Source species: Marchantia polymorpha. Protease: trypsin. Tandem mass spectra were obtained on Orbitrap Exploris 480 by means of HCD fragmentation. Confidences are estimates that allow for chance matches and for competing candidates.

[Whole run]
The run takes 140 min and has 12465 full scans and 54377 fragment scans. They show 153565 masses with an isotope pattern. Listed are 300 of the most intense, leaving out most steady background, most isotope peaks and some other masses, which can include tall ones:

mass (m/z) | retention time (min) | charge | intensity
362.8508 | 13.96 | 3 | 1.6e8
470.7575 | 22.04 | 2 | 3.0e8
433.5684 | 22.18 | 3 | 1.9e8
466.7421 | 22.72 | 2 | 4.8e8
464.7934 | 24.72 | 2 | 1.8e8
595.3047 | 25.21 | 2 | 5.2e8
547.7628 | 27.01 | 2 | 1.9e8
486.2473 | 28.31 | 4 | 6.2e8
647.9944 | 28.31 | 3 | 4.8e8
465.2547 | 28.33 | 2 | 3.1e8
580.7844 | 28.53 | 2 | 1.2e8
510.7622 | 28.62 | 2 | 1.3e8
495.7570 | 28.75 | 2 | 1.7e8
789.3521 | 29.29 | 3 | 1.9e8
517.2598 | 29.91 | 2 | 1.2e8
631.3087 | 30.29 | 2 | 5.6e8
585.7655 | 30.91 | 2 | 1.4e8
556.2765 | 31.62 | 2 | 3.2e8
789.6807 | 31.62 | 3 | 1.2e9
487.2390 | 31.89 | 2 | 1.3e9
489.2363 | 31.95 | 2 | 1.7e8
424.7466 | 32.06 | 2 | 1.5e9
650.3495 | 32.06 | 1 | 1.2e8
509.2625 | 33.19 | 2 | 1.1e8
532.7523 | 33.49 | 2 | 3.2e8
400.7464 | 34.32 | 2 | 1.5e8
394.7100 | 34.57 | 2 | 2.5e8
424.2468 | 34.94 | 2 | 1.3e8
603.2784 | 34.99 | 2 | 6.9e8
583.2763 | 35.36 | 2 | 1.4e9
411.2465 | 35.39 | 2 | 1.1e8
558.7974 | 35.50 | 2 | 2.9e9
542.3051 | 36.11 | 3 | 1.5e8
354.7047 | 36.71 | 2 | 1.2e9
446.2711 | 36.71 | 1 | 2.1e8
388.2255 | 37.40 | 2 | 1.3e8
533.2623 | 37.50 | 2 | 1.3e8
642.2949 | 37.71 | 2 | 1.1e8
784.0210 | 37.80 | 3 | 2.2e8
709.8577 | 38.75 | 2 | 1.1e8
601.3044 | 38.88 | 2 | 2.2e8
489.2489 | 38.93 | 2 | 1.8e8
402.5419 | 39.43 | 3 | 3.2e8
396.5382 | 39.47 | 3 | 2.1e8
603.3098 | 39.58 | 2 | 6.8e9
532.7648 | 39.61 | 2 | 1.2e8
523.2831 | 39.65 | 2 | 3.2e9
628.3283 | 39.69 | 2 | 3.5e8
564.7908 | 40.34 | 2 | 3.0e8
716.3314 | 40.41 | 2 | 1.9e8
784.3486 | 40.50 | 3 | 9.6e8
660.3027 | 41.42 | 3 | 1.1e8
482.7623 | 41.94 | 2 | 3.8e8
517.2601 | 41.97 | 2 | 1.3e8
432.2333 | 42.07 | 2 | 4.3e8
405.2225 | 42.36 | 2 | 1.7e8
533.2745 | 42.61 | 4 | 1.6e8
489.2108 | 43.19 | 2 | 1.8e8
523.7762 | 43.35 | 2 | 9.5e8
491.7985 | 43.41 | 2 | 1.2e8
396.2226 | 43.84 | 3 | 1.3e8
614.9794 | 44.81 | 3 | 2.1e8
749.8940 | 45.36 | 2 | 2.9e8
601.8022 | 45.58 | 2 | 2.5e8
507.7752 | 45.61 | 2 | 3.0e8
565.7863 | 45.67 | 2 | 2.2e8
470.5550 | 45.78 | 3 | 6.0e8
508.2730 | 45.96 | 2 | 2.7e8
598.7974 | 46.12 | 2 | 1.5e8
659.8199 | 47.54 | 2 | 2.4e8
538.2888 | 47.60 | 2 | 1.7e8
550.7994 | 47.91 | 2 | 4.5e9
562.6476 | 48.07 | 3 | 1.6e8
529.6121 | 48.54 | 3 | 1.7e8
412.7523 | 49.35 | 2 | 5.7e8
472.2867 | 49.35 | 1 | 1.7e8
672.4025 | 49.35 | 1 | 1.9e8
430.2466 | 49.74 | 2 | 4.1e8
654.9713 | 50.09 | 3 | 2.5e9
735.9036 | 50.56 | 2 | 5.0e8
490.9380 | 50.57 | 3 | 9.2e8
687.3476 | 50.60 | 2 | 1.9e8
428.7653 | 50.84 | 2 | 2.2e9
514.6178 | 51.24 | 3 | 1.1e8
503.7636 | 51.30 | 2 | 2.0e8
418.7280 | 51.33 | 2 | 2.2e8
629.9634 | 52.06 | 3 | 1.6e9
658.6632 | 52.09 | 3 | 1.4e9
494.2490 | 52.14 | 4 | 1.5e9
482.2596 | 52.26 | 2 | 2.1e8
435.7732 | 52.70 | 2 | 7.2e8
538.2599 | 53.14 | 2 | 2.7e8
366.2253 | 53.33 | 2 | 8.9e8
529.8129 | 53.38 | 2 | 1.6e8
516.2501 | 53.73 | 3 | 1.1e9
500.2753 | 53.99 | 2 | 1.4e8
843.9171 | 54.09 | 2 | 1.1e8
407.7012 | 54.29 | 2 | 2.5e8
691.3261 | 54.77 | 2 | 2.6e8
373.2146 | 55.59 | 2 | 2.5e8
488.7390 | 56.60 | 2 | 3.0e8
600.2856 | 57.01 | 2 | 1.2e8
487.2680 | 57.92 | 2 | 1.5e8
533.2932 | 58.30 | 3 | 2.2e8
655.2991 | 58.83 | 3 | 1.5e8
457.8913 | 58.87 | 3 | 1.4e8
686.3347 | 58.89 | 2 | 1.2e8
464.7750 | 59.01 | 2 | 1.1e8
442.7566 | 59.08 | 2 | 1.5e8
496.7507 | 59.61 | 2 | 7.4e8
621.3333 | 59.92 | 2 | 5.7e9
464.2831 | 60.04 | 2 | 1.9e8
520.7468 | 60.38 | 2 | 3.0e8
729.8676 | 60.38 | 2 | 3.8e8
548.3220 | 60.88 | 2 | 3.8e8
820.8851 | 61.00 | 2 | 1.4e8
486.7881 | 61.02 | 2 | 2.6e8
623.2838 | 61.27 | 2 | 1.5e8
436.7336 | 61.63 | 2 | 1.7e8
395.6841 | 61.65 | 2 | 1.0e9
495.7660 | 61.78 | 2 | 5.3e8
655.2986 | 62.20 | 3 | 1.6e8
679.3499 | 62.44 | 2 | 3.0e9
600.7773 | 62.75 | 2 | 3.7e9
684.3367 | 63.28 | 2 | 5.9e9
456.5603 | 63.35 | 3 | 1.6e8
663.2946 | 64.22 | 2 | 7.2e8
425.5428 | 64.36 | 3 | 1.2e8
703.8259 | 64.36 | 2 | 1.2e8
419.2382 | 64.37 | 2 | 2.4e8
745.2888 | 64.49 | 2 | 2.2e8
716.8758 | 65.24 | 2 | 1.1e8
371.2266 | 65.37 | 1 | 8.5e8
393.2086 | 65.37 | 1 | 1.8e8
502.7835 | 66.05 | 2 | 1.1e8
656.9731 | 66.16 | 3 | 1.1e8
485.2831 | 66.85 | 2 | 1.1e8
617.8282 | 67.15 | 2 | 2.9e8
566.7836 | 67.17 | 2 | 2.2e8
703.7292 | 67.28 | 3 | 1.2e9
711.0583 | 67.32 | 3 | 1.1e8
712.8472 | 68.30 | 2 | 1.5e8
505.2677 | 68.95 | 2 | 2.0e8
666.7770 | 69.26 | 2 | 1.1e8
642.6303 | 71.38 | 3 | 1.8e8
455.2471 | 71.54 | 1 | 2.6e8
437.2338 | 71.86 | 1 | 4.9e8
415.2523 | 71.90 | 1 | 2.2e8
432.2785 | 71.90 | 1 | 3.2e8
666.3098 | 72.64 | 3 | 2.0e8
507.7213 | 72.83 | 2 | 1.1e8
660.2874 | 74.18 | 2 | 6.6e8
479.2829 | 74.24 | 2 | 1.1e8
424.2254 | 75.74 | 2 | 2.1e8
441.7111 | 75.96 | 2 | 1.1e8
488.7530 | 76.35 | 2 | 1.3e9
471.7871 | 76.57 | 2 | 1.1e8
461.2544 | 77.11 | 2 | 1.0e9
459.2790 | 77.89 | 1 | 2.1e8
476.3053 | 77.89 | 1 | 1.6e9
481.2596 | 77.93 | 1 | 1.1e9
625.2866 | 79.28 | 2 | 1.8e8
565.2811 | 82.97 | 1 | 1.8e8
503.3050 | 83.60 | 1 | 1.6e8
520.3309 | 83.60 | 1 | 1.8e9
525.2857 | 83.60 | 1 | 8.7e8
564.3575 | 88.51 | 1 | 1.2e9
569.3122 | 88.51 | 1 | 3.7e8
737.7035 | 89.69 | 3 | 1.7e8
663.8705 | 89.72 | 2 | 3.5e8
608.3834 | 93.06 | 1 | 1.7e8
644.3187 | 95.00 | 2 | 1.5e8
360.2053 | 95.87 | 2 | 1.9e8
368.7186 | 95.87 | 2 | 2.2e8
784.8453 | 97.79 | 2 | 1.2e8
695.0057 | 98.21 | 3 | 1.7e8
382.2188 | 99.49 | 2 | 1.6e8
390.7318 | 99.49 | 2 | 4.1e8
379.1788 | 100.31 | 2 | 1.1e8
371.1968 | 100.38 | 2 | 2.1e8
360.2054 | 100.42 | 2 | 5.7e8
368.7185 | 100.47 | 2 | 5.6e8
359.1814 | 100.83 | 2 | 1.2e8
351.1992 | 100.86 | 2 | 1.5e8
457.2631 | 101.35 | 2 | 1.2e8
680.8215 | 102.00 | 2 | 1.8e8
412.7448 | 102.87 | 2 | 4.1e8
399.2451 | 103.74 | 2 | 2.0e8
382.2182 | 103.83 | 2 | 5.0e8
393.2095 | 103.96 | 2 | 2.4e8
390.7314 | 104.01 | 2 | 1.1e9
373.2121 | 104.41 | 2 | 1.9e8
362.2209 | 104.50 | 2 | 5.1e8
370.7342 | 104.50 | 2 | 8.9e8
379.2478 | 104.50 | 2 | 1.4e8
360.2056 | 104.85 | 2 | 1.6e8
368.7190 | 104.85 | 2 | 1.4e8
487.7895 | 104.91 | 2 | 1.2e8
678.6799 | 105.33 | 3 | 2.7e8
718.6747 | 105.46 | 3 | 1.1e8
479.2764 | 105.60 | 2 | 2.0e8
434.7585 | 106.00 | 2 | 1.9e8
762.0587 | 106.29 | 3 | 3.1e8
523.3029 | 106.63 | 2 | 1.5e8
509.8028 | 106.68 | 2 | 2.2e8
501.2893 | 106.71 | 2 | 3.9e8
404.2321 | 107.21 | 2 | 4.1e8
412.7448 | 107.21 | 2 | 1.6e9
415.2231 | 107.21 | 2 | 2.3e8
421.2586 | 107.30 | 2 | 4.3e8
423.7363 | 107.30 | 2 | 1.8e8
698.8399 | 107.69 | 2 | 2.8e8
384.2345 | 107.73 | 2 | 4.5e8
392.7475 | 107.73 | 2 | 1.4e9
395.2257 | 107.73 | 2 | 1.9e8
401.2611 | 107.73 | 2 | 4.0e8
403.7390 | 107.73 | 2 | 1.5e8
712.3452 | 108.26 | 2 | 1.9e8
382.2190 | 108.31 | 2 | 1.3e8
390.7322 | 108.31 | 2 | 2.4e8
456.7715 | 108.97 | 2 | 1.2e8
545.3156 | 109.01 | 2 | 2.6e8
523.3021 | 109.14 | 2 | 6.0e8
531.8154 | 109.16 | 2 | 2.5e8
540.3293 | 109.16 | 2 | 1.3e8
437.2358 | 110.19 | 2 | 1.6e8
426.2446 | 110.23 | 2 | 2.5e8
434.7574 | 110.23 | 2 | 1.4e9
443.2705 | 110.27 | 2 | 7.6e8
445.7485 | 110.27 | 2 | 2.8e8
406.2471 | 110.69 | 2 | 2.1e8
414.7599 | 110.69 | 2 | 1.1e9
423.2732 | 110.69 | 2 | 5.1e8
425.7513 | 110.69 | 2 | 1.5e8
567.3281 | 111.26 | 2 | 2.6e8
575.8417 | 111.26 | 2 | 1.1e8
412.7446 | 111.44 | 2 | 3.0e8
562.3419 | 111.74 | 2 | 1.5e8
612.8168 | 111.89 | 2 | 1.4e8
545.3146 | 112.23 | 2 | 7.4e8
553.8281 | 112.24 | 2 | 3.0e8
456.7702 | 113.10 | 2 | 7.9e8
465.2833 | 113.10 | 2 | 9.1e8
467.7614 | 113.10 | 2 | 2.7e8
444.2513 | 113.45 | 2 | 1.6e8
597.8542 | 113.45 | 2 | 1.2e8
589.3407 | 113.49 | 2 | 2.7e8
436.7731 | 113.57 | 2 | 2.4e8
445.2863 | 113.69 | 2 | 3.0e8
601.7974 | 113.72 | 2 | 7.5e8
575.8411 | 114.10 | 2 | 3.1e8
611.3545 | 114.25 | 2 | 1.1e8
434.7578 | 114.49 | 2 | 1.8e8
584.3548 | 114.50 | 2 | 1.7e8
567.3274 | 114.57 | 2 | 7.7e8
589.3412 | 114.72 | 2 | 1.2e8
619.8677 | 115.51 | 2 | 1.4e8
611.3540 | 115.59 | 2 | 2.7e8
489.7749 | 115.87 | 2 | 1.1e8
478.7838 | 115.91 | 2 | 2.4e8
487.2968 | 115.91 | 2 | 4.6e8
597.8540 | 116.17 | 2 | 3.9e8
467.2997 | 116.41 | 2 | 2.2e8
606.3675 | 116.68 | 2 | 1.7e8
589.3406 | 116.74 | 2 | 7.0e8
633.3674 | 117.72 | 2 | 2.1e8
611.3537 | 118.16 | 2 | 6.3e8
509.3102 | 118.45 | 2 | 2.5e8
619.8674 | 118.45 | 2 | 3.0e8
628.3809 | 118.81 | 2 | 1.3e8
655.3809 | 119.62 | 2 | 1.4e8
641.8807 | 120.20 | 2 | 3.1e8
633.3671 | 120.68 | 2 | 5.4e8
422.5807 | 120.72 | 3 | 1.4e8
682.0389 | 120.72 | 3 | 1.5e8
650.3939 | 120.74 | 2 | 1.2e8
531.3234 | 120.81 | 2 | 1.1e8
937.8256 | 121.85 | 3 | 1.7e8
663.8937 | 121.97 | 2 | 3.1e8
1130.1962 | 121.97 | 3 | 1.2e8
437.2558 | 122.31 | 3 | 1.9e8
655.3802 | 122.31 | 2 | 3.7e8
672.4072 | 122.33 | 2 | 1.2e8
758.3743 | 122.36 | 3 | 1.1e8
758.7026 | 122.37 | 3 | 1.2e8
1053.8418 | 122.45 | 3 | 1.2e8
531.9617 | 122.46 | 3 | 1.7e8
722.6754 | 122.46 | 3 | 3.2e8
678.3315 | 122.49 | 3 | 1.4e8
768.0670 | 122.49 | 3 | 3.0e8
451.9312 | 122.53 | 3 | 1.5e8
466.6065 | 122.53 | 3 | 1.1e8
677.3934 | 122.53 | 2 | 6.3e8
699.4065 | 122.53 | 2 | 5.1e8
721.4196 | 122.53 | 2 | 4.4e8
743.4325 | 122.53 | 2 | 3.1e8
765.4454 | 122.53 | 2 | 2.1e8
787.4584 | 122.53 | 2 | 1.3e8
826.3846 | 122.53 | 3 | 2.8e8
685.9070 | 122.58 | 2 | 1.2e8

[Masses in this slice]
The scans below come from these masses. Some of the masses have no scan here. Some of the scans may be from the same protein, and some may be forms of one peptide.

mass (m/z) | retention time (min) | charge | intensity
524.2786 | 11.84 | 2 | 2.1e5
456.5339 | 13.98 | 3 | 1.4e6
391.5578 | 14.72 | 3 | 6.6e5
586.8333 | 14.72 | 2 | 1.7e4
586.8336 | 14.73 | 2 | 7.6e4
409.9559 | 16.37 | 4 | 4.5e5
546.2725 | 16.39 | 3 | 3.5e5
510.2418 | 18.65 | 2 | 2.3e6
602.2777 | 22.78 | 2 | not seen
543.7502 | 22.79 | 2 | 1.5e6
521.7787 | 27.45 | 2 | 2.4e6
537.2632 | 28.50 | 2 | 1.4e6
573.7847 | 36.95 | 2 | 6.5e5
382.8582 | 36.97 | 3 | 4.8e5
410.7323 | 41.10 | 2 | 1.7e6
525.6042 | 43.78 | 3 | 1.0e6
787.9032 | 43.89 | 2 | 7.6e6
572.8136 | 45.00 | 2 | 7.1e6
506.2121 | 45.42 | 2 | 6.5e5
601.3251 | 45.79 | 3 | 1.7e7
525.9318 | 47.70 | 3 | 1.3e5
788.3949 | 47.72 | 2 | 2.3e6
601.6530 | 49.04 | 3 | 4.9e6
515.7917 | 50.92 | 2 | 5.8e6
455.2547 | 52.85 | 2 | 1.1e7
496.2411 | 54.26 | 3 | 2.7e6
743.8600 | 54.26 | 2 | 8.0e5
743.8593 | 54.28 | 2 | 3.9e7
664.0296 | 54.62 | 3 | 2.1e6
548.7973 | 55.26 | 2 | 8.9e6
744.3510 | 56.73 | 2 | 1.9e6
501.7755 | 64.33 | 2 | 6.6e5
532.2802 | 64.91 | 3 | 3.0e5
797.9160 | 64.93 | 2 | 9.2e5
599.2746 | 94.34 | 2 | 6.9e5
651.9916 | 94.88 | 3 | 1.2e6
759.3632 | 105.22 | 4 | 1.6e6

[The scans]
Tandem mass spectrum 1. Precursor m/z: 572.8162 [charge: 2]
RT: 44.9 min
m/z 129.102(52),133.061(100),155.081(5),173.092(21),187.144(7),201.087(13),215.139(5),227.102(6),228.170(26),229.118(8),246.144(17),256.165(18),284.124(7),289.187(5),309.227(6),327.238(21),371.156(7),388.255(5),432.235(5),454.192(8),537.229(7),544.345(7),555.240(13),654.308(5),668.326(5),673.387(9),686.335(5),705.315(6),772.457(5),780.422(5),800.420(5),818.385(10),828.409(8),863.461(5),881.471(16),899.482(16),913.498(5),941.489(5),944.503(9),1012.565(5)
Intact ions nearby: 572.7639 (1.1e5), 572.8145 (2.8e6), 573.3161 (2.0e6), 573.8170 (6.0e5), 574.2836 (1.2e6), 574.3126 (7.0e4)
Suggested sequence: VKVPEGSTTLN 0.55
Protein: Uncharacterized protein (AXG93_163s1270, A0A176VCA7), if the peptide is right
Fragment matches:
y1	133.061
y2	246.144
y8	818.385
b2	228.170
b3	327.238
b9	899.482
b10	1012.565
y2-NH3	229.118
b3-H2O	309.227
b8-H2O	780.422
b9-H2O	881.471
int(TL-CO)	187.144
int(TL)	215.139
int(PE)	227.102
int(PEG)	284.124
int(PEGS)	371.156

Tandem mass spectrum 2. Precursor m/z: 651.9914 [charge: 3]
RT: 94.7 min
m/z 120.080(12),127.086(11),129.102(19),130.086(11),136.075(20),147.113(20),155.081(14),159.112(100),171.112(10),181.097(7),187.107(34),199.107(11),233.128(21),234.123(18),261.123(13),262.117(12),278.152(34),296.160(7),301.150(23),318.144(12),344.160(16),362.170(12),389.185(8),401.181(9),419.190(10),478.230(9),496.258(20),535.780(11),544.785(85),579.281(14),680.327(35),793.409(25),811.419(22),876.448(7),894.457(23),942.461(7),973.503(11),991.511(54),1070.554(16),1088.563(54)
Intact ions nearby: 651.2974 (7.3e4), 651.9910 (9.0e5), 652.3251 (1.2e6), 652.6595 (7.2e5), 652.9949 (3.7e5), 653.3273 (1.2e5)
Suggested sequence: SVNFGPYTPPTITTAEMK 0.99
Protein: Uncharacterized protein (AXG93_163s1270, A0A176VCA7)
Fragment matches:
y1	147.113
y2	278.152
y4	478.230
y5	579.281
y6	680.327
y7	793.409
y8	894.457
y9	991.511
y9^2+	496.258
y10	1088.563
y10^2+	544.785
b2	187.107
b3	301.150
y1-H2O	129.102
y1-NH3	130.086
y2-NH3	261.123
y3-H2O	389.185
y8-H2O	876.448
y9-H2O	973.503
y10-H2O	1070.554
y10-H2O^2+	535.780
a2	159.112
int(GP-CO)	127.086
int(GP)	155.081
int(TP-CO)	171.112
int(TP-H2O)	181.097
int(TP)	199.107
int(NF-CO)	234.123
int(NF)	262.117
int(TPP)	296.160
int(GPY)	318.144
int(PYT-H2O)	344.160
int(PYT)	362.170
int(GPYT)	419.190
imm. F	120.080
imm. Y	136.075

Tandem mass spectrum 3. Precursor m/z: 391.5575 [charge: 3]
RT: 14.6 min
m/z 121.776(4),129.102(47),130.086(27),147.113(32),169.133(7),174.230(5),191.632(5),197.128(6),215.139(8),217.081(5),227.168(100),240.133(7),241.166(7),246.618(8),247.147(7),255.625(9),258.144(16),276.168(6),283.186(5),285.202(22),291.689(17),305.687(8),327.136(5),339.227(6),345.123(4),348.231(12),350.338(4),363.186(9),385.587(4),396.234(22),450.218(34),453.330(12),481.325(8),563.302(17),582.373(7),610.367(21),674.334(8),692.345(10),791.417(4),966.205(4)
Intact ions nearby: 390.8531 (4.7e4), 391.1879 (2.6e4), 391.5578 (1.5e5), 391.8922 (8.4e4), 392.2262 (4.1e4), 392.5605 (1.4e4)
Suggested sequence: RKPVEISSEK 0.99
Protein: Clathrin/coatomer adaptor adaptin-like N-terminal domain-containing protein (Mp_4g10170, A0AAF6B8C6)
Fragment matches:
y1	147.113
y3	363.186
y4	450.218
y5	563.302
y6	692.345
y7	791.417
b2	285.202
b3^2+	191.632
b4	481.325
b4^2+	241.166
b5	610.367
b5^2+	305.687
y1-H2O	129.102
y1-NH3	130.086
y2-H2O	258.144
y6-H2O	674.334
a4	453.330
a5	582.373
int(PV-CO)	169.133
int(PV)	197.128
int(SE)	217.081

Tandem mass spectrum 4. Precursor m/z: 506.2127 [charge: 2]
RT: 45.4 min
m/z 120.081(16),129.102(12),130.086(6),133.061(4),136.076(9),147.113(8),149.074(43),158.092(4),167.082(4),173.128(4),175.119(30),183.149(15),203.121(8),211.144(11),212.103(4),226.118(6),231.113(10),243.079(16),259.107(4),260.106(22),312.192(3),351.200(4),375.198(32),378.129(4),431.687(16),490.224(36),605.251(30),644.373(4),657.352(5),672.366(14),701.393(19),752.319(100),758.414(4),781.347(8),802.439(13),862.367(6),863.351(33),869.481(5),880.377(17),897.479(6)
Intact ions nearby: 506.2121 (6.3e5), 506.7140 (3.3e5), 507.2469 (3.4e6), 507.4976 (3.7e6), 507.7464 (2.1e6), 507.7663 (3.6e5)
Suggested sequence: MQFDDAER 0.99
Protein: Translation initiation factor eIF2B subunit delta (AXG93_4486s1080, A0A176W8Z4)
Fragment matches:
y1	175.119
y3	375.198
y4	490.224
y5	605.251
y6	752.319
y7	880.377
b2	260.106
y1-NH3	158.092
y7-H2O	862.367
y7-NH3	863.351
y7-H2O^2+	431.687
b2-NH3	243.079
int(FDD)	378.129
imm. F	120.081

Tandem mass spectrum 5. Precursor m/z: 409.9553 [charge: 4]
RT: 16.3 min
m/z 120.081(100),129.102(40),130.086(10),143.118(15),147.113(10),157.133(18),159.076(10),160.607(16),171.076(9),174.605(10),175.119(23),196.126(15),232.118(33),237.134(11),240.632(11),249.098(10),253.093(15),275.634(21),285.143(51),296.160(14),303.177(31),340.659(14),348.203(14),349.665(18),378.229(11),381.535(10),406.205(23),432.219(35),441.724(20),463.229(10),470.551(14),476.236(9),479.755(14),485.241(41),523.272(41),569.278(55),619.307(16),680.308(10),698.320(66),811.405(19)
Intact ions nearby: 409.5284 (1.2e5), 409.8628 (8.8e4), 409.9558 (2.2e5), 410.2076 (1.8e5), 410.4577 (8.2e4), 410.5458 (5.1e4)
Suggested sequence: KVHDSTSAIEHEQR 0.99
Protein: NPH3 domain-containing protein (AXG93_1513s1120, A0A176WCD9)
Fragment matches:
y1	175.119
y2	303.177
y3	432.219
y4	569.278
y4^2+	285.143
y5	698.320
y5^2+	349.665
y6	811.405
y6^2+	406.205
y7^2+	441.724
y8^2+	485.241
y12^3+	470.551
b4^2+	240.632
y5-H2O	680.308
y5-H2O^2+	340.659
y8-H2O^2+	476.236
b3-NH3	348.203
b3-NH3^2+	174.605
b4-NH3	463.229
b4-NH3^2+	232.118
b5-NH3^2+	275.634
int(SA)	159.076
int(VH)	237.134
int(HD)	253.093

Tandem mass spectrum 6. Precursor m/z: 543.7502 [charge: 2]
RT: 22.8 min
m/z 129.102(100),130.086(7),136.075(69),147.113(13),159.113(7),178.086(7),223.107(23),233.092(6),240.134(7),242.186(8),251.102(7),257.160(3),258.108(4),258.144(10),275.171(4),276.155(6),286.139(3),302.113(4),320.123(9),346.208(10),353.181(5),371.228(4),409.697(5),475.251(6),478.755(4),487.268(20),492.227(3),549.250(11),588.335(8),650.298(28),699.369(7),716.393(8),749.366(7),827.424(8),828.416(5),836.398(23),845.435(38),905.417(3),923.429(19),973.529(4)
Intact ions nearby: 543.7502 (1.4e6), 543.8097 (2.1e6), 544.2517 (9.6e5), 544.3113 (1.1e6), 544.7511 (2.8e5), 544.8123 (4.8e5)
Suggested sequence: YSSVTGSEEK 0.99
Protein: Amino acid transporter transmembrane domain-containing protein (AXG93_2891s1670, A0A176WM71)
Fragment matches:
y1	147.113
y2	276.155
y4	492.227
y5	549.250
y6	650.298
y7	749.366
y8	836.398
y9	923.429
b2	251.102
y1-H2O	129.102
y1-NH3	130.086
y2-H2O	258.144
y8-H2O^2+	409.697
y9-H2O	905.417
b2-H2O	233.092
b3-H2O	320.123
a2	223.107
imm. Y	136.075
Likely co-fragmented peptide: LKEQLEAQK [z=2] - b2 242.186, y2 275.171, y3 346.208, b3 371.228, y4 475.251, y5 588.335, y6 716.393, y7 845.435, y8 973.529

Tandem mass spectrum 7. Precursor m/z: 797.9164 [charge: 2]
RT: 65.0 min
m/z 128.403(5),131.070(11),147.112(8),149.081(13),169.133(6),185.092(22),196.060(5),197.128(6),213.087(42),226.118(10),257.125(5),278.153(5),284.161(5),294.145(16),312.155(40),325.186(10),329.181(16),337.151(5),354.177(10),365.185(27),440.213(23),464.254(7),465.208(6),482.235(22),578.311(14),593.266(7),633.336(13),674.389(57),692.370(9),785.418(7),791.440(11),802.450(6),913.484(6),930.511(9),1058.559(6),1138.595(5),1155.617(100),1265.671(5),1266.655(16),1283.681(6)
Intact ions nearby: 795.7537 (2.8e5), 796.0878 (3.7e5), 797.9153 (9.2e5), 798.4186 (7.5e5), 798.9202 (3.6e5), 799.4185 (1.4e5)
Suggested sequence: DPVQPQQQPLVSMK 0.99
Protein: Uncharacterized protein (AXG93_163s1270, A0A176VCA7)
Fragment matches:
y1	147.112
y2	278.153
y3	365.185
y4	464.254
y6	674.389
y7	802.450
y8	930.511
y9	1058.559
y10	1155.617
y10^2+	578.311
y11	1283.681
b2	213.087
b3	312.155
b4	440.213
y7-NH3	785.418
y8-NH3	913.484
y10-NH3	1138.595
y11-H2O	1265.671
y11-NH3	1266.655
y11-H2O^2+	633.336
b3-H2O	294.145
a2	185.092
a3	284.161
int(PV-CO)	169.133
int(PV)	197.128
int(QP)	226.118
int(QQ)	257.125
int(PVQ)	325.186
int(QPQ)	354.177
int(QPQQ)	482.235
int(PQQQPL)	692.370

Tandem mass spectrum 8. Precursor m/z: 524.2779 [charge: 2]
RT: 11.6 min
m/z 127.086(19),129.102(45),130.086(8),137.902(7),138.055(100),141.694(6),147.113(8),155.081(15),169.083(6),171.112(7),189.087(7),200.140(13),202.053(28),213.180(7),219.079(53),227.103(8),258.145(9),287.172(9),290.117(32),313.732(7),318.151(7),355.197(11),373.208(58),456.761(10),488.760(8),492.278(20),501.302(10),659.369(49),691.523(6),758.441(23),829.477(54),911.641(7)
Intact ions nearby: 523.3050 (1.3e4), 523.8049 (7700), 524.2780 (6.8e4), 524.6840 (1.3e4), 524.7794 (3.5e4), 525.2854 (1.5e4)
Suggested sequence: AM(+15.99)AVSAKPEK 0.99
Protein: NPH3 domain-containing protein (AXG93_1513s1120, A0A176WCD9)
Fragment matches:
y1	147.113
y3	373.208
y4	501.302
y6	659.369
y7	758.441
y8	829.477
y9^2+	488.760
b2	219.079
b3	290.117
y1-H2O	129.102
y1-NH3	130.086
y2-H2O	258.145
y3-H2O	355.197
y9-CH4SO^2+	456.761
b2-CH4SO	155.081
precursor-CH4SO^2+	492.278
int(AV)	171.112
int(AK)	200.140
int(PE)	227.103
int(SAK)	287.172

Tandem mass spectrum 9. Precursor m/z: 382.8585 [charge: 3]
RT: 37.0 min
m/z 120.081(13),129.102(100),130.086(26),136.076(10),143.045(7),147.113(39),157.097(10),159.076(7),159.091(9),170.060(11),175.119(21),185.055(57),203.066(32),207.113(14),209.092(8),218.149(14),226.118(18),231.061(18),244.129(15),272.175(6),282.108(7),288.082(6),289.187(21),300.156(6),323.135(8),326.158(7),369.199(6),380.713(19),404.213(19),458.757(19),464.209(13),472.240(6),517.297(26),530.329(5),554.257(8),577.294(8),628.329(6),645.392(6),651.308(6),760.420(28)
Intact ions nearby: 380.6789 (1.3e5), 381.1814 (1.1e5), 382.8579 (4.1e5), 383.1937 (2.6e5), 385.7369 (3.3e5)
Suggested sequence: DDGVDKLDAAK 0.99
Protein: Uncharacterized protein (AXG93_2912s1090, A0A176WFX6)
Fragment matches:
y1	147.113
y2	218.149
y3	289.187
y4	404.213
y5	517.297
y6	645.392
y7	760.420
y7^2+	380.713
y9^2+	458.757
b2	231.061
b3	288.082
y1-H2O	129.102
y1-NH3	130.086
a2	203.066
int(GV)	157.097
int(DK)	244.129
int(LDA)	300.156
int(DKLD)	472.240

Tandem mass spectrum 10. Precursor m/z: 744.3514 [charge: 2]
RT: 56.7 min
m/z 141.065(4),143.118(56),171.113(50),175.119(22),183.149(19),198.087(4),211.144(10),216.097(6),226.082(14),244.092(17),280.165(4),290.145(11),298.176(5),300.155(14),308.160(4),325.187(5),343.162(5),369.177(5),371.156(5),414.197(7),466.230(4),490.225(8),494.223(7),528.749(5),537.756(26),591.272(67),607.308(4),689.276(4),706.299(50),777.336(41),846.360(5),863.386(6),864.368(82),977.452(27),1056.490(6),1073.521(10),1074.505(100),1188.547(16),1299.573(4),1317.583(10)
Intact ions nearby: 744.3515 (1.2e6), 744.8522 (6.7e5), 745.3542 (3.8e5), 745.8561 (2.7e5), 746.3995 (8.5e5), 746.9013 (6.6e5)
Suggested sequence: AVENPLSAN(+0.98)TAEDR 0.99
Protein: Uncharacterized protein (AXG93_163s1270, A0A176VCA7)
Fragment matches:
y1	175.119
y2	290.145
y4	490.225
y5	591.272
y6	706.299
y7	777.336
y8	864.368
y9	977.452
y10	1074.505
y10^2+	537.756
y11	1188.547
y12	1317.583
b2	171.113
b3	300.155
b4	414.197
y6-NH3	689.276
y8-H2O	846.360
y10-H2O	1056.490
y10-H2O^2+	528.749
y12-H2O	1299.573
b5-NH3	494.223
b6-NH3	607.308
a2	143.118
int(PL-CO)	183.149
int(PL)	211.144
int(EN-CO)	216.097
int(EN-H2O)	226.082
int(EN)	244.092
int(PLS-H2O)	280.165
int(PLS)	298.176
int(NPL)	325.187
int(VEN)	343.162

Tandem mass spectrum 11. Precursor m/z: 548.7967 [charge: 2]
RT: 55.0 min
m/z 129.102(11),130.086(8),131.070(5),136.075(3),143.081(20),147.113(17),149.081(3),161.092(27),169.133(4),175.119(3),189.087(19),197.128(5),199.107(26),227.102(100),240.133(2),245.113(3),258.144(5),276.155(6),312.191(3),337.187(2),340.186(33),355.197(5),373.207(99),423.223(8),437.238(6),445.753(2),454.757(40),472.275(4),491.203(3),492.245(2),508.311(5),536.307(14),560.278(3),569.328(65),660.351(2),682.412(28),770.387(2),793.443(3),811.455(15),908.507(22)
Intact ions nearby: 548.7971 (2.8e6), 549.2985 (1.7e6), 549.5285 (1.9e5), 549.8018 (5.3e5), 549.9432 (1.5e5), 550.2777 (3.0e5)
Suggested sequence: STPEIPVPEK 0.99
Protein: Uncharacterized protein (AXG93_163s1270, A0A176VCA7)
Fragment matches:
y1	147.113
y2	276.155
y3	373.207
y4	472.275
y5	569.328
y6	682.412
y7	811.455
y8	908.507
y8^2+	454.757
b2	189.087
y1-H2O	129.102
y1-NH3	130.086
y3-H2O	355.197
y7-H2O	793.443
y8-H2O^2+	445.753
a2	161.092
a3	258.144
int(PV-CO)	169.133
int(PV)	197.128
int(TP)	199.107
int(PE)	227.102
int(PEI)	340.186
int(PVPE)	423.223
int(PEIP)	437.238
int(PEIPV)	536.307

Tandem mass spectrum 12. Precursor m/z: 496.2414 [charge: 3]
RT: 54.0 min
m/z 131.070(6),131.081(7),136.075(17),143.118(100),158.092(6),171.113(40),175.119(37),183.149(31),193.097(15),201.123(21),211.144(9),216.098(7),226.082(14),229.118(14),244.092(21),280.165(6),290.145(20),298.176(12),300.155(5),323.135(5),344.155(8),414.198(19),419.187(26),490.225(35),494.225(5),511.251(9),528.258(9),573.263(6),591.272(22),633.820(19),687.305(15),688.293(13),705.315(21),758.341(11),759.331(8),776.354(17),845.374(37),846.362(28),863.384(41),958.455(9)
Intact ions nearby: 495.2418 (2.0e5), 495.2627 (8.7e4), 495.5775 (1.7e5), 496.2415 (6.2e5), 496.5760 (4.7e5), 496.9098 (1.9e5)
Against scan 10, the neutral mass is about 0.99 Da lighter. Recurring here: that scan's b2, b3, b4, y1, y2, y4 and y5. Shifted by that mass: scan 10's y6 to 705.315, y7 to 776.354, y8 to 863.384.
Suggested sequence: AVENPLSANTAEDR 0.99
Protein: Uncharacterized protein (AXG93_163s1270, A0A176VCA7)
Fragment matches:
y1	175.119
y2	290.145
y3	419.187
y4	490.225
y5	591.272
y6	705.315
y7	776.354
y8	863.384
b2	171.113
b3	300.155
b4	414.198
b5	511.251
y1-NH3	158.092
y5-H2O	573.263
y6-H2O	687.305
y6-NH3	688.293
y6-H2O^2+	344.155
y7-H2O	758.341
y7-NH3	759.331
y8-H2O	845.374
y8-NH3	846.362
y9-H2O	958.455
y10-H2O^2+	528.258
b5-NH3	494.225
a2	143.118
int(PL-CO)	183.149
int(LS)	201.123
int(PL)	211.144
int(NT)	216.098
int(EN-H2O)	226.082
int(VE)	229.118
int(EN)	244.092
int(PLS-H2O)	280.165
int(PLS)	298.176

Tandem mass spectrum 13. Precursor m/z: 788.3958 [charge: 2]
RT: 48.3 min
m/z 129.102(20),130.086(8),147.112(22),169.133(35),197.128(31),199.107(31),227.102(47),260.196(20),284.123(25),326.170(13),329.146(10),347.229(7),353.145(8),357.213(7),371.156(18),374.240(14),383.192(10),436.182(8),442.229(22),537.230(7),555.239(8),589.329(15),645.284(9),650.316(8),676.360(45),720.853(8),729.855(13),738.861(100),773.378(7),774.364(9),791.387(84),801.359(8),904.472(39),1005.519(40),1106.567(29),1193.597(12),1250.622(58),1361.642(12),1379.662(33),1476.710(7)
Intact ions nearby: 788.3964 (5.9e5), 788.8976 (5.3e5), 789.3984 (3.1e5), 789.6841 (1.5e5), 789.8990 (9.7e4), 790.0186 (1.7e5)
Suggested sequence: VPEGSTTLN(+0.98)SSQNLK 0.99
Protein: Uncharacterized protein (AXG93_163s1270, A0A176VCA7)
Fragment matches:
y1	147.112
y2	260.196
y3	374.240
y5	589.329
y6	676.360
y7	791.387
y8	904.472
y9	1005.519
y10	1106.567
y11	1193.597
y12	1250.622
y13	1379.662
y14	1476.710
y14^2+	738.861
b2	197.128
b3	326.170
b4	383.192
y1-H2O	129.102
y1-NH3	130.086
y3-NH3	357.213
y7-H2O	773.378
y7-NH3	774.364
y13-H2O	1361.642
y14-H2O^2+	729.855
a2	169.133
int(PE-CO)	199.107
int(PE)	227.102
int(PEG)	284.123
int(PEGS)	371.156

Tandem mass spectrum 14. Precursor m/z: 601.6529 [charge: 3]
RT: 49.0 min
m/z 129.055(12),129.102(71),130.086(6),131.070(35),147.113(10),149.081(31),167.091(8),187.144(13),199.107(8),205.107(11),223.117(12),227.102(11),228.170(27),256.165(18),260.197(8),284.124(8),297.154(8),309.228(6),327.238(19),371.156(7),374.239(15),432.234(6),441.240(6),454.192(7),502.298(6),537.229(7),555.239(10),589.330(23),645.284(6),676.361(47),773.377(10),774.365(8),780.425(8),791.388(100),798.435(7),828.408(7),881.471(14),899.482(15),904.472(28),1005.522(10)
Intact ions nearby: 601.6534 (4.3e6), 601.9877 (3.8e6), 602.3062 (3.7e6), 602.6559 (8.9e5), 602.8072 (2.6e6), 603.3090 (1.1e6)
Against scan 13, the neutral mass is about 227.16 Da heavier. Shared peaks include that scan's y1, y2, y3, y5, y6, y7, y8 and y9.
Suggested sequence: VKVPEGSTTLN(+0.98)SSQNLK 0.99
Protein: Uncharacterized protein (AXG93_163s1270, A0A176VCA7)
Fragment matches:
y1	147.113
y2	260.197
y3	374.239
y4	502.298
y5	589.330
y6	676.361
y7	791.388
y8	904.472
y9	1005.522
b2	228.170
b3	327.238
b8	798.435
b9	899.482
y1-H2O	129.102
y1-NH3	130.086
y7-H2O	773.377
y7-NH3	774.365
b3-H2O	309.228
b8-H2O	780.425
b9-H2O	881.471
b9-H2O^2+	441.240
int(PE-CO)	199.107
int(PE)	227.102
int(PEG)	284.124
int(PEGS)	371.156

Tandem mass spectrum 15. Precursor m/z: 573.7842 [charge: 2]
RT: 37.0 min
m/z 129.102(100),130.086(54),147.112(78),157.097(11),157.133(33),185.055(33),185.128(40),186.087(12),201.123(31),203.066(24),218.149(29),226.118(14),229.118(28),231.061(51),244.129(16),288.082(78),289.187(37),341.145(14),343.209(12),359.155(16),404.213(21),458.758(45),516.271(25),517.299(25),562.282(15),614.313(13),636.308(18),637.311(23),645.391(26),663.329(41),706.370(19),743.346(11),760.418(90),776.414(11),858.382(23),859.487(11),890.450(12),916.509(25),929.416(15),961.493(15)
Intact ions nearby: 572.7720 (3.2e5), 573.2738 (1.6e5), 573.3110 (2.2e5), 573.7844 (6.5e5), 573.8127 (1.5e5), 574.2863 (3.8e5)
Same neutral mass as scan 9, in a different charge state and at about the same time. Recurring here: scan 9's y1, y2, y3, y4, y5, y6, y7 and y9^2+.
Suggested sequence: DDGVDKLDAAK 0.99
Protein: Uncharacterized protein (AXG93_2912s1090, A0A176WFX6)
Fragment matches:
y1	147.112
y2	218.149
y3	289.187
y4	404.213
y5	517.299
y6	645.391
y7	760.418
y8	859.487
y9	916.509
y9^2+	458.758
y10^2+	516.271
b2	231.061
b3	288.082
b8	858.382
b9	929.416
y1-H2O	129.102
y1-NH3	130.086
y2-NH3	201.123
a2	203.066
int(GV)	157.097
int(LD)	229.118
int(DK)	244.129

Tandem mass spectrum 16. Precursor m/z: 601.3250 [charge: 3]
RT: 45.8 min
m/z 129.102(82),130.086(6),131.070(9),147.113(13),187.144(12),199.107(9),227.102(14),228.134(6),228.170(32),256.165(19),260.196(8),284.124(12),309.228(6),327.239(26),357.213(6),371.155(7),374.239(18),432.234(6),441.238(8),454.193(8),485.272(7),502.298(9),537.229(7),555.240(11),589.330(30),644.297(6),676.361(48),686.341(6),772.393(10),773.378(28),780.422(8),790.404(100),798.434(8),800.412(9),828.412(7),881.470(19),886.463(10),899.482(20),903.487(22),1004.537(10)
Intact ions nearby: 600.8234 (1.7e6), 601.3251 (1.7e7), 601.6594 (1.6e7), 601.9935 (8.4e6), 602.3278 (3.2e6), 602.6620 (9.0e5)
Compared with scan 14, the neutral mass is about 0.98 Da lighter. The peaks in common include that scan's b8, b9, y1, y2, y3, y4, y5 and y6. Moved by the same mass: that scan's y7 to 790.404, y8 to 903.487, y9 to 1004.537.
Suggested sequence: VKVPEGSTTLNSSQNLK 0.99
Protein: Uncharacterized protein (AXG93_163s1270, A0A176VCA7)
Fragment matches:
y1	147.113
y2	260.196
y3	374.239
y4	502.298
y5	589.330
y6	676.361
y7	790.404
y8	903.487
y9	1004.537
b2	228.170
b3	327.239
b8	798.434
b9	899.482
y1-H2O	129.102
y1-NH3	130.086
y3-NH3	357.213
y4-NH3	485.272
y7-H2O	772.393
y7-NH3	773.378
y8-NH3	886.463
b3-H2O	309.228
b8-H2O	780.422
b9-H2O	881.470
b9-H2O^2+	441.238
int(PE-CO)	199.107
int(PE)	227.102
int(LN)	228.134
int(PEG)	284.124
int(PEGS)	371.155

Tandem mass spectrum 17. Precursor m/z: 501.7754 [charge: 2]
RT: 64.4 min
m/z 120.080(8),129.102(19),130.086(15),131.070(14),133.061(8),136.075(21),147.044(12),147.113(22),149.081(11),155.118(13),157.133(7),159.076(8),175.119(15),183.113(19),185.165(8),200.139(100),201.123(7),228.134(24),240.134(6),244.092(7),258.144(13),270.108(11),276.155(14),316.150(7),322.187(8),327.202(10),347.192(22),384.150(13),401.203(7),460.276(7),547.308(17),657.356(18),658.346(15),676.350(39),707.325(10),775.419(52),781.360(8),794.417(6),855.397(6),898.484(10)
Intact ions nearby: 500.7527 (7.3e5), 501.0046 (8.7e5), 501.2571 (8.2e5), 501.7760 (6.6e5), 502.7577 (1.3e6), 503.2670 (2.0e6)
Suggested sequence: NLVESLAEK 0.99
Protein: Uncharacterized protein (AXG93_4368s1750, A0A176VZT6)
Fragment matches:
y1	147.113
y2	276.155
y3	347.192
y4	460.276
y5	547.308
y6	676.350
y7	775.419
b2	228.134
b3	327.202
y1-H2O	129.102
y1-NH3	130.086
y2-H2O	258.144
y6-H2O	658.346
a2	200.139
int(SL-H2O)	183.113
int(SL)	201.123
int(VES)	316.150
int(ESLA)	401.203

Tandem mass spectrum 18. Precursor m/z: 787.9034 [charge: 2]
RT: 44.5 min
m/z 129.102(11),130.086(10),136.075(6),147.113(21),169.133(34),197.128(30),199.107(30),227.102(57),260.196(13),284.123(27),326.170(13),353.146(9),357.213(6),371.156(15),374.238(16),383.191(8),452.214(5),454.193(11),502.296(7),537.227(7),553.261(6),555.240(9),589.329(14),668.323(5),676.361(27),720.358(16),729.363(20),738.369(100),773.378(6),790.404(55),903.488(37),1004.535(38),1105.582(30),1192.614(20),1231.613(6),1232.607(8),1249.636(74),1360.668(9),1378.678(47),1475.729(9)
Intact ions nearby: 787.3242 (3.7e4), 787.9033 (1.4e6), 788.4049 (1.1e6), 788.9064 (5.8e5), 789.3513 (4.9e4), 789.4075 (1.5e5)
Against scan 13, this peptide measures about 0.98 Da lighter. Shared peaks include that scan's b2, b3, b4, y1, y2, y3, y5 and y6. Moved by the same mass: that scan's y7 to 790.404, y8 to 903.488, y9 to 1004.535, y10 to 1105.582, y11 to 1192.614.
Suggested sequence: VPEGSTTLNSSQNLK 0.99
Protein: Uncharacterized protein (AXG93_163s1270, A0A176VCA7)
Fragment matches:
y1	147.113
y2	260.196
y3	374.238
y4	502.296
y5	589.329
y6	676.361
y7	790.404
y8	903.488
y9	1004.535
y10	1105.582
y11	1192.614
y12	1249.636
y13	1378.678
y14	1475.729
y14^2+	738.369
b2	197.128
b3	326.170
b4	383.191
y1-H2O	129.102
y1-NH3	130.086
y3-NH3	357.213
y7-NH3	773.378
y12-NH3	1232.607
y13-H2O	1360.668
y14-H2O^2+	729.363
b5-H2O	452.214
b6-H2O	553.261
a2	169.133
int(PE-CO)	199.107
int(PE)	227.102
int(PEG)	284.123
int(PEGS)	371.156

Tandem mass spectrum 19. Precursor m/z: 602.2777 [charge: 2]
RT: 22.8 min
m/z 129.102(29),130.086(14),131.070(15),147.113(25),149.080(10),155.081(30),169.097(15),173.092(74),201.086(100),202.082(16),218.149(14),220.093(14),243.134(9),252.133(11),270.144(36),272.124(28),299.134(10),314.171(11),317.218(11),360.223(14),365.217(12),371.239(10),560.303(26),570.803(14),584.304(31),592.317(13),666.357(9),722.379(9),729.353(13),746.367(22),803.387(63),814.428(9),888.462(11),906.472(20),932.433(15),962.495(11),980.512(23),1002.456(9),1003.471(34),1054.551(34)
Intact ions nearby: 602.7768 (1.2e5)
Suggested sequence: AEAEGGEGADVAK 0.99
Protein: Uncharacterized protein (AXG93_4368s1750, A0A176VZT6)
Fragment matches:
y1	147.113
y2	218.149
y3	317.218
y6	560.303
y8	746.367
y9	803.387
y10	932.433
y11	1003.471
b2	201.086
b3	272.124
y1-H2O	129.102
y1-NH3	130.086
a2	173.092

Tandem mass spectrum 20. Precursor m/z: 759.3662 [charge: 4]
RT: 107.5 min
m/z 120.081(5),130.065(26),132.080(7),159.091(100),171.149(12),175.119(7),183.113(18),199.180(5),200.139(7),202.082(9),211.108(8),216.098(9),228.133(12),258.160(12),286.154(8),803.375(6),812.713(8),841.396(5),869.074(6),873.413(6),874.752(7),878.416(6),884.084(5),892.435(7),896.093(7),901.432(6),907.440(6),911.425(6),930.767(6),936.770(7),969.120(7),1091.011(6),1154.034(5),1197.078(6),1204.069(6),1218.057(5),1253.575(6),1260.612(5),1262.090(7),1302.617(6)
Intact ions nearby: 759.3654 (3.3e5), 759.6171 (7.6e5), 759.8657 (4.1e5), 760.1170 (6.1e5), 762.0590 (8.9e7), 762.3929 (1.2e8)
Suggested sequence: no confident match

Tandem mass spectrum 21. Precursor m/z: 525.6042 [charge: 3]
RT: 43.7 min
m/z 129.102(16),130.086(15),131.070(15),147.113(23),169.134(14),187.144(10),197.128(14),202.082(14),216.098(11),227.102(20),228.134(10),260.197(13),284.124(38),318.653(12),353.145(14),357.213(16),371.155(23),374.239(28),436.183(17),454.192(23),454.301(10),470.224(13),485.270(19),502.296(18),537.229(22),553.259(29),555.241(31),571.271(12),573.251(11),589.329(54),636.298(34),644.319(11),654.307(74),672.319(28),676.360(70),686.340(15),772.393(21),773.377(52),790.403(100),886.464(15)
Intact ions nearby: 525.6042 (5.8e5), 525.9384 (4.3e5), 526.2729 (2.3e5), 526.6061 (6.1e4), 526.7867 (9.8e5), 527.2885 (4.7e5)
Same neutral mass as scan 18, in a different charge state. Recurring here: that scan's b2, y1, y2, y3, y4, y5, y6 and y7.
Suggested sequence: VPEGSTTLNSSQNLK 0.98
Protein: Uncharacterized protein (AXG93_163s1270, A0A176VCA7)
Fragment matches:
y1	147.113
y2	260.197
y3	374.239
y4	502.296
y5	589.329
y6	676.360
y7	790.403
b2	197.128
b5	470.224
b6	571.271
b7	672.319
y1-H2O	129.102
y1-NH3	130.086
y3-NH3	357.213
y4-NH3	485.270
y7-H2O	772.393
y7-NH3	773.377
y8-NH3	886.464
b6-H2O	553.259
b7-H2O	654.307
a2	169.134
a7	644.319
int(NS)	202.082
int(SQ)	216.098
int(PE)	227.102
int(LN)	228.134
int(PEG)	284.124
int(PEGS)	371.155
int(PEGSTT)	573.251

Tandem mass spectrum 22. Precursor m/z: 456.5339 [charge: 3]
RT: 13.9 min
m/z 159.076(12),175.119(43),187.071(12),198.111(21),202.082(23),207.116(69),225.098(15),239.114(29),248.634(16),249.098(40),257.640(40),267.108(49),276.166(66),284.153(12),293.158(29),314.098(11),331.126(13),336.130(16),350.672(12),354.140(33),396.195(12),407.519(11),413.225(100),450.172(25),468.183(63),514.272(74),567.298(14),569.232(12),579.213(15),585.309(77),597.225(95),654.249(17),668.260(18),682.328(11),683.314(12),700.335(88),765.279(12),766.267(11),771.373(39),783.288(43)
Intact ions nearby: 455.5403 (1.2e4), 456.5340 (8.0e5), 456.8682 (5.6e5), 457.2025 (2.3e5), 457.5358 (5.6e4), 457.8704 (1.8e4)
Suggested sequence: (+42.01)-SHSNEADATHTR 0.99
Protein: STAS domain-containing protein (AXG93_3791s1010, A0A176WQ44)
Fragment matches:
y1	175.119
y2	276.166
y3	413.225
y3^2+	207.116
y4	514.272
y4^2+	257.640
y5	585.309
y5^2+	293.158
y6	700.335
y6^2+	350.672
y7	771.373
b2	267.108
b3	354.140
b4	468.183
b5	597.225
b6	668.260
b7	783.288
y3-NH3	396.195
y3-H2O^2+	198.111
y4-H2O^2+	248.634
y5-H2O	567.298
y5-H2O^2+	284.153
y6-H2O	682.328
y6-NH3	683.314
b2-H2O	249.098
b3-H2O	336.130
b4-H2O	450.172
b5-H2O	579.213
b7-H2O	765.279
b7-NH3	766.267
a2	239.114
a5	569.232
int(AD-CO)	159.076
int(AD)	187.071
int(SN)	202.082
int(HS)	225.098
int(SNE)	331.126

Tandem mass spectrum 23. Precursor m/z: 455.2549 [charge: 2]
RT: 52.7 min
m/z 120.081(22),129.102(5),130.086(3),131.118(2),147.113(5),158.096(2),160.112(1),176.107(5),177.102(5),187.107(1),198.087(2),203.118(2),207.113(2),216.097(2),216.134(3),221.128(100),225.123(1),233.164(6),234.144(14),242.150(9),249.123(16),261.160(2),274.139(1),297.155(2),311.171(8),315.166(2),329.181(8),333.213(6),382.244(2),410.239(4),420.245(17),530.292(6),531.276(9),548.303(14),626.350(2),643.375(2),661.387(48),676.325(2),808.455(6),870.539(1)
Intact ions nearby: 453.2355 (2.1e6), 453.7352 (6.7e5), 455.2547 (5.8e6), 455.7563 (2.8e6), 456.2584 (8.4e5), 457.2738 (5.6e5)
Suggested sequence: TFLQSVSK 0.99
Protein: NPH3 domain-containing protein (AXG93_1513s1120, A0A176WCD9)
Fragment matches:
y1	147.113
y2	234.144
y3	333.213
y4	420.245
y5	548.303
y6	661.387
y7	808.455
b2	249.123
y1-H2O	129.102
y1-NH3	130.086
y2-H2O	216.134
y5-H2O	530.292
y5-NH3	531.276
y6-H2O	643.375
a2	221.128
int(SV)	187.107
int(QS-H2O)	198.087
int(QS)	216.097
int(FL-CO)	233.164
int(LQ)	242.150
int(FL)	261.160
int(SVS)	274.139
int(QSV-H2O)	297.155
int(LQS-H2O)	311.171
int(QSV)	315.166
int(LQS)	329.181
imm. F	120.081

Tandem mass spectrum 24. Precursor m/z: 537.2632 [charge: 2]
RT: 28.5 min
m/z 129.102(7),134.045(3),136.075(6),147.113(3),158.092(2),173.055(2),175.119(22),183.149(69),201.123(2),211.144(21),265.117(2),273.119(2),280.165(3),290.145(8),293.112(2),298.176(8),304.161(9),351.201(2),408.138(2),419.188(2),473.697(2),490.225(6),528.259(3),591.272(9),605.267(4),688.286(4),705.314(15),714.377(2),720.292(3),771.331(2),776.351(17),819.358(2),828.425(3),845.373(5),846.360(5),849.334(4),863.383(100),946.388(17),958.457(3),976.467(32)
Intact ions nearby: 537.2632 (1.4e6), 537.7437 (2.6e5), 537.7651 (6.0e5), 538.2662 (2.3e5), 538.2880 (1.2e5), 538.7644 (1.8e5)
Compared with scan 12, this peptide measures about 413.19 Da lighter. Recurring here: that scan's y1, y2, y3, y4, y5, y6, y7 and y8.
Suggested sequence: PLSANTAEDR 0.99
Protein: Uncharacterized protein (AXG93_163s1270, A0A176VCA7)
Fragment matches:
y1	175.119
y2	290.145
y3	419.188
y4	490.225
y5	591.272
y6	705.314
y7	776.351
y8	863.383
y9	976.467
b2	211.144
b3	298.176
y1-NH3	158.092
y2-NH3	273.119
y6-NH3	688.286
y8-H2O	845.373
y8-NH3	846.360
y9-H2O	958.457
b3-H2O	280.165
b4-H2O	351.201
a2	183.149
precursor-H2O^2+	528.259
int(LS)	201.123

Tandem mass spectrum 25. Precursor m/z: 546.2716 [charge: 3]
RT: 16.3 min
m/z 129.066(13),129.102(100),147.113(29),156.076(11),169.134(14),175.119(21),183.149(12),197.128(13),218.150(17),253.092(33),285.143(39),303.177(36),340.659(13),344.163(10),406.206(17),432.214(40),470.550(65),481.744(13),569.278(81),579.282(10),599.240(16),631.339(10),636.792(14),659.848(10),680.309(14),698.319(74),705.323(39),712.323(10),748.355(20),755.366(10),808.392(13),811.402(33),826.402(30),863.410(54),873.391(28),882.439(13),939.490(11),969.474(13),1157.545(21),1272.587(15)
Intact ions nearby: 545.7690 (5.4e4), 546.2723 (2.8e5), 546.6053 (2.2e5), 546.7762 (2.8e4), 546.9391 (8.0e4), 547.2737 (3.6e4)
Same neutral mass as scan 5, at another charge and at about the same time. Recurring here: scan 5's y2, y3, y4, y4^2+, y5, y6, y6^2+ and y12^3+.
Suggested sequence: KVHDSTSAIEHEQR 0.99
Protein: NPH3 domain-containing protein (AXG93_1513s1120, A0A176WCD9)
Fragment matches:
y1	175.119
y2	303.177
y3	432.214
y4	569.278
y4^2+	285.143
y5	698.319
y6	811.402
y6^2+	406.206
y7	882.439
y8	969.474
y10	1157.545
y10^2+	579.282
y11	1272.587
y11^2+	636.792
y12^2+	705.323
y12^3+	470.550
b7	755.366
b8	826.402
b9	939.490
y5-H2O	680.309
y5-H2O^2+	340.659
b8-H2O	808.392
int(HD)	253.092

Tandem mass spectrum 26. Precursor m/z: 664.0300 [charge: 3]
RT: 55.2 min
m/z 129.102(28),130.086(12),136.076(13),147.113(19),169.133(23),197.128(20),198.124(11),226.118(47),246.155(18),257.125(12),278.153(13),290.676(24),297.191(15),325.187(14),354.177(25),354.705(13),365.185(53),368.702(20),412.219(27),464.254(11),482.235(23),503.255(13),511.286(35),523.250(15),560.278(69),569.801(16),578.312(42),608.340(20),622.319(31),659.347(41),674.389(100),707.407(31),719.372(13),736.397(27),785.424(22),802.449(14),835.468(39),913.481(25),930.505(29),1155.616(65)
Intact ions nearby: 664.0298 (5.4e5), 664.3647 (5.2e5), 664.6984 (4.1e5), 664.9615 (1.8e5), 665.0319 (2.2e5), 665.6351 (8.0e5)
Relative to scan 7, the neutral mass is about 395.25 Da heavier. Shared peaks include scan 7's y2, y3, y4, y6, y7, y8, y10 and y10^2+. Moved by the same mass: scan 7's b2 to 608.340 (b6 here), b3 to 707.407 (b7 here), b4 to 835.468 (b8 here).
Suggested sequence: VPAKDPVQPQQQPLVSMK 0.99
Protein: Uncharacterized protein (AXG93_163s1270, A0A176VCA7)
Fragment matches:
y1	147.113
y2	278.153
y3	365.185
y4	464.254
y6	674.389
y7	802.449
y8	930.505
y10	1155.616
y10^2+	578.312
b2	197.128
b5	511.286
b6	608.340
b7	707.407
b8	835.468
y1-H2O	129.102
y1-NH3	130.086
y7-NH3	785.424
y8-NH3	913.481
y10-NH3^2+	569.801
a2	169.133
int(QP-CO)	198.124
int(QP)	226.118
int(QQ)	257.125
int(PAK)	297.191
int(PVQ)	325.187
int(QPQ)	354.177
int(PAKD)	412.219
int(QPQQ)	482.235

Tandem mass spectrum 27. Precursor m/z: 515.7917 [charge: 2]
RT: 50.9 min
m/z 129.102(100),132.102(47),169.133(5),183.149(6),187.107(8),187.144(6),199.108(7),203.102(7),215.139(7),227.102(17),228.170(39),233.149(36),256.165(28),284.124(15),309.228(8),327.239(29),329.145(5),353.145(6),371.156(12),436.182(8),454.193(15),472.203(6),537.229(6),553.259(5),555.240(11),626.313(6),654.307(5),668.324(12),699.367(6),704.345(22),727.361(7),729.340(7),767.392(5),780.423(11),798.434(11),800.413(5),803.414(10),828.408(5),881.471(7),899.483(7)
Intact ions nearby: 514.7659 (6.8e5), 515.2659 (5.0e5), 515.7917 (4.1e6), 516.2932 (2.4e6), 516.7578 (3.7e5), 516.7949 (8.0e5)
Relative to scan 16, this peptide measures about 771.38 Da lighter. Recurring here: scan 16's b2, b3, b8 and b9. Shifted by that mass: that scan's y8 to 132.102 (y1 here), y9 to 233.149 (y2 here).
Suggested sequence: VKVPEGSTTL 0.70
Protein: Uncharacterized protein (AXG93_163s1270, A0A176VCA7), if the peptide is right
Fragment matches:
y1	132.102
y2	233.149
y7	704.345
y8	803.414
b2	228.170
b3	327.239
b8	798.434
b9	899.483
y2-H2O	215.139
b3-H2O	309.228
b8-H2O	780.423
b9-H2O	881.471
int(PE-CO)	199.108
int(TT)	203.102
int(PE)	227.102
int(PEG)	284.124
int(PEGS)	371.156
int(PEGST)	472.203

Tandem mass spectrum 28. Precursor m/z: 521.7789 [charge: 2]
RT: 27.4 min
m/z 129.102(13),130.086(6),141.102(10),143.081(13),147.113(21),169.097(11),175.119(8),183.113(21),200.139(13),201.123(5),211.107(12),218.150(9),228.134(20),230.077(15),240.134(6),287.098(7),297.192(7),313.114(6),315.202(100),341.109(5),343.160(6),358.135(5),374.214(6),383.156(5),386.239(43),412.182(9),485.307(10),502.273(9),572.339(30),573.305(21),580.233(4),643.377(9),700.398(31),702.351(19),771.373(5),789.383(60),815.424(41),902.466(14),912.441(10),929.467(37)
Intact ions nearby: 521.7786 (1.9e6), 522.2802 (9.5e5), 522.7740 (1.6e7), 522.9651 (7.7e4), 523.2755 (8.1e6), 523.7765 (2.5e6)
Suggested sequence: INDGASVAPAK 0.99
Protein: Translation initiation factor eIF2B subunit delta (AXG93_4486s1080, A0A176W8Z4)
Fragment matches:
y1	147.113
y2	218.150
y3	315.202
y4	386.239
y5	485.307
y6	572.339
y7	643.377
y8	700.398
y9	815.424
y10	929.467
b2	228.134
b3	343.160
y1-H2O	129.102
y1-NH3	130.086
y2-NH3	201.123
y3-H2O	297.192
y10-NH3	912.441
b2-NH3	211.107
b4-NH3	383.156
a2	200.139
int(AP-CO)	141.102
int(AP)	169.097
int(ND)	230.077
int(APA)	240.134
int(NDG)	287.098
int(NDGA)	358.135
Likely co-fragmented peptide: AALSEAQAQR [z=2] - b2 143.081, y1 175.119, y3 374.214, y4 502.273, y5 573.305, y6 702.351, y7 789.383, y8 902.466

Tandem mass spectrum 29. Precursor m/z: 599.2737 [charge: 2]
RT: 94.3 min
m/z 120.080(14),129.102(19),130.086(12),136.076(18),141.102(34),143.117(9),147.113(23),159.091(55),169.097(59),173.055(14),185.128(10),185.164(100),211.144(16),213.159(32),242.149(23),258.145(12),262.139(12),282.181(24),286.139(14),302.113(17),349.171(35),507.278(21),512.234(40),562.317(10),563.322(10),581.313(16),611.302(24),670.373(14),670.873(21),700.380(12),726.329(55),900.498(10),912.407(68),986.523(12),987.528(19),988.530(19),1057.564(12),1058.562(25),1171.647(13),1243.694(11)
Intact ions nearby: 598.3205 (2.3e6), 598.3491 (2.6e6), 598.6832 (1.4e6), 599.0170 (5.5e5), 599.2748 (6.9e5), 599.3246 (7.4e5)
Suggested sequence: DGLWDVYSDK 0.99
Protein: Uncharacterized protein (AXG93_2912s1090, A0A176WFX6)
Fragment matches:
y1	147.113
y2	262.139
y3	349.171
y4	512.234
y5	611.302
y6	726.329
y7	912.407
b2	173.055
b3	286.139
y1-H2O	129.102
y1-NH3	130.086
a3	258.145
imm. Y	136.076
imm. W	159.091

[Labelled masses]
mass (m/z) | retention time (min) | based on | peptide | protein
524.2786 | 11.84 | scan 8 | AM(+15.99)AVSAKPEK | NPH3 domain-containing protein (A0A176WCD9)
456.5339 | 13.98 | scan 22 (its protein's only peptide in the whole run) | (+42.01)-SHSNEADATHTR | STAS domain-containing protein (A0A176WQ44) (rests on one peptide)
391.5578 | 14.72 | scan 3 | RKPVEISSEK | Clathrin/coatomer adaptor adaptin-like N-terminal domain-containing protein (A0AAF6B8C6)
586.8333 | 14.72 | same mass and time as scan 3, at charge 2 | RKPVEISSEK | Clathrin/coatomer adaptor adaptin-like N-terminal domain-containing protein (A0AAF6B8C6)
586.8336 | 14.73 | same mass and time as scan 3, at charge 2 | RKPVEISSEK | Clathrin/coatomer adaptor adaptin-like N-terminal domain-containing protein (A0AAF6B8C6)
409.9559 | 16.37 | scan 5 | KVHDSTSAIEHEQR | NPH3 domain-containing protein (A0A176WCD9)
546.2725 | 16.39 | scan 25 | KVHDSTSAIEHEQR | NPH3 domain-containing protein (A0A176WCD9)
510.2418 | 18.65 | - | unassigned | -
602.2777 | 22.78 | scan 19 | AEAEGGEGADVAK | Uncharacterized protein (A0A176VZT6)
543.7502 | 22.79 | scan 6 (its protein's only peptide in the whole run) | YSSVTGSEEK | Amino acid transporter transmembrane domain-containing protein (A0A176WM71) (rests on one peptide)
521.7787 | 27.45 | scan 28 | INDGASVAPAK | Translation initiation factor eIF2B subunit delta (A0A176W8Z4)
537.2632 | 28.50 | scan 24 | PLSANTAEDR | Uncharacterized protein (A0A176VCA7)
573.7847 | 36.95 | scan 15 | DDGVDKLDAAK | Uncharacterized protein (A0A176WFX6)
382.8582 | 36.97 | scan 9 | DDGVDKLDAAK | Uncharacterized protein (A0A176WFX6)
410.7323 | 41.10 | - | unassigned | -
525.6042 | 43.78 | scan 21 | VPEGSTTLNSSQNLK | Uncharacterized protein (A0A176VCA7)
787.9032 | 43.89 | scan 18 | VPEGSTTLNSSQNLK | Uncharacterized protein (A0A176VCA7)
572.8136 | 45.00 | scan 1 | VKVPEGSTTLN (uncertain) | Uncharacterized protein (A0A176VCA7), if the peptide is right
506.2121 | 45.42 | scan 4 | MQFDDAER | Translation initiation factor eIF2B subunit delta (A0A176W8Z4)
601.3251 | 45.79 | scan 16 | VKVPEGSTTLNSSQNLK | Uncharacterized protein (A0A176VCA7)
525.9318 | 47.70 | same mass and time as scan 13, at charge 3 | VPEGSTTLN(+0.98)SSQNLK | Uncharacterized protein (A0A176VCA7)
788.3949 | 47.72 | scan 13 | VPEGSTTLN(+0.98)SSQNLK | Uncharacterized protein (A0A176VCA7)
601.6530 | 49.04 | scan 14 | VKVPEGSTTLN(+0.98)SSQNLK | Uncharacterized protein (A0A176VCA7)
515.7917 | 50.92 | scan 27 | VKVPEGSTTL (uncertain) | Uncharacterized protein (A0A176VCA7), if the peptide is right
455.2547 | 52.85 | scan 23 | TFLQSVSK | NPH3 domain-containing protein (A0A176WCD9)
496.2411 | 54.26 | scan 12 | AVENPLSANTAEDR | Uncharacterized protein (A0A176VCA7)
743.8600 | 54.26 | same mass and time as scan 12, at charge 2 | AVENPLSANTAEDR | Uncharacterized protein (A0A176VCA7)
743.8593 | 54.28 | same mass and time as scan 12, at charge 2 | AVENPLSANTAEDR | Uncharacterized protein (A0A176VCA7)
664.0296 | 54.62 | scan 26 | VPAKDPVQPQQQPLVSMK | Uncharacterized protein (A0A176VCA7)
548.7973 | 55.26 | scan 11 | STPEIPVPEK | Uncharacterized protein (A0A176VCA7)
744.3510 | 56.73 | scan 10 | AVENPLSAN(+0.98)TAEDR | Uncharacterized protein (A0A176VCA7)
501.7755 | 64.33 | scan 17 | NLVESLAEK | Uncharacterized protein (A0A176VZT6)
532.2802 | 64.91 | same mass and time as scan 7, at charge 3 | DPVQPQQQPLVSMK | Uncharacterized protein (A0A176VCA7)
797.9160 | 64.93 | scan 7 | DPVQPQQQPLVSMK | Uncharacterized protein (A0A176VCA7)
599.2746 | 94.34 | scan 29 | DGLWDVYSDK | Uncharacterized protein (A0A176WFX6)
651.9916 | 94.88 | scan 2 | SVNFGPYTPPTITTAEMK | Uncharacterized protein (A0A176VCA7)
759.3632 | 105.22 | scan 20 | unassigned | -

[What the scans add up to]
- Scans 2, 7, 10, 11, 12, 13, 14, 16, 18, 21, 24 and 26: 8 peptides of Uncharacterized protein (AXG93_163s1270, A0A176VCA7). These scans cover residues 1264-1277, 1280-1296 and 1303-1348 of its 1384 residues. Scans 1 and 27 may belong here too.
- Scans 4 and 28: 2 peptides of Translation initiation factor eIF2B subunit delta (AXG93_4486s1080, A0A176W8Z4). These scans cover residues 51-61 and 342-349 of its 723 residues.
- Scans 5, 8, 23 and 25: 3 peptides of NPH3 domain-containing protein (AXG93_1513s1120, A0A176WCD9). These scans cover residues 52-61, 386-399 and 693-700 of its 743 residues.
- Scans 9, 15 and 29: 2 peptides of Uncharacterized protein (AXG93_2912s1090, A0A176WFX6). These scans cover residues 196-205 and 268-278 of its 451 residues.
- Scans 17 and 19: 2 peptides of Uncharacterized protein (AXG93_4368s1750, A0A176VZT6). These scans cover residues 51-63 and 76-84 of its 357 residues.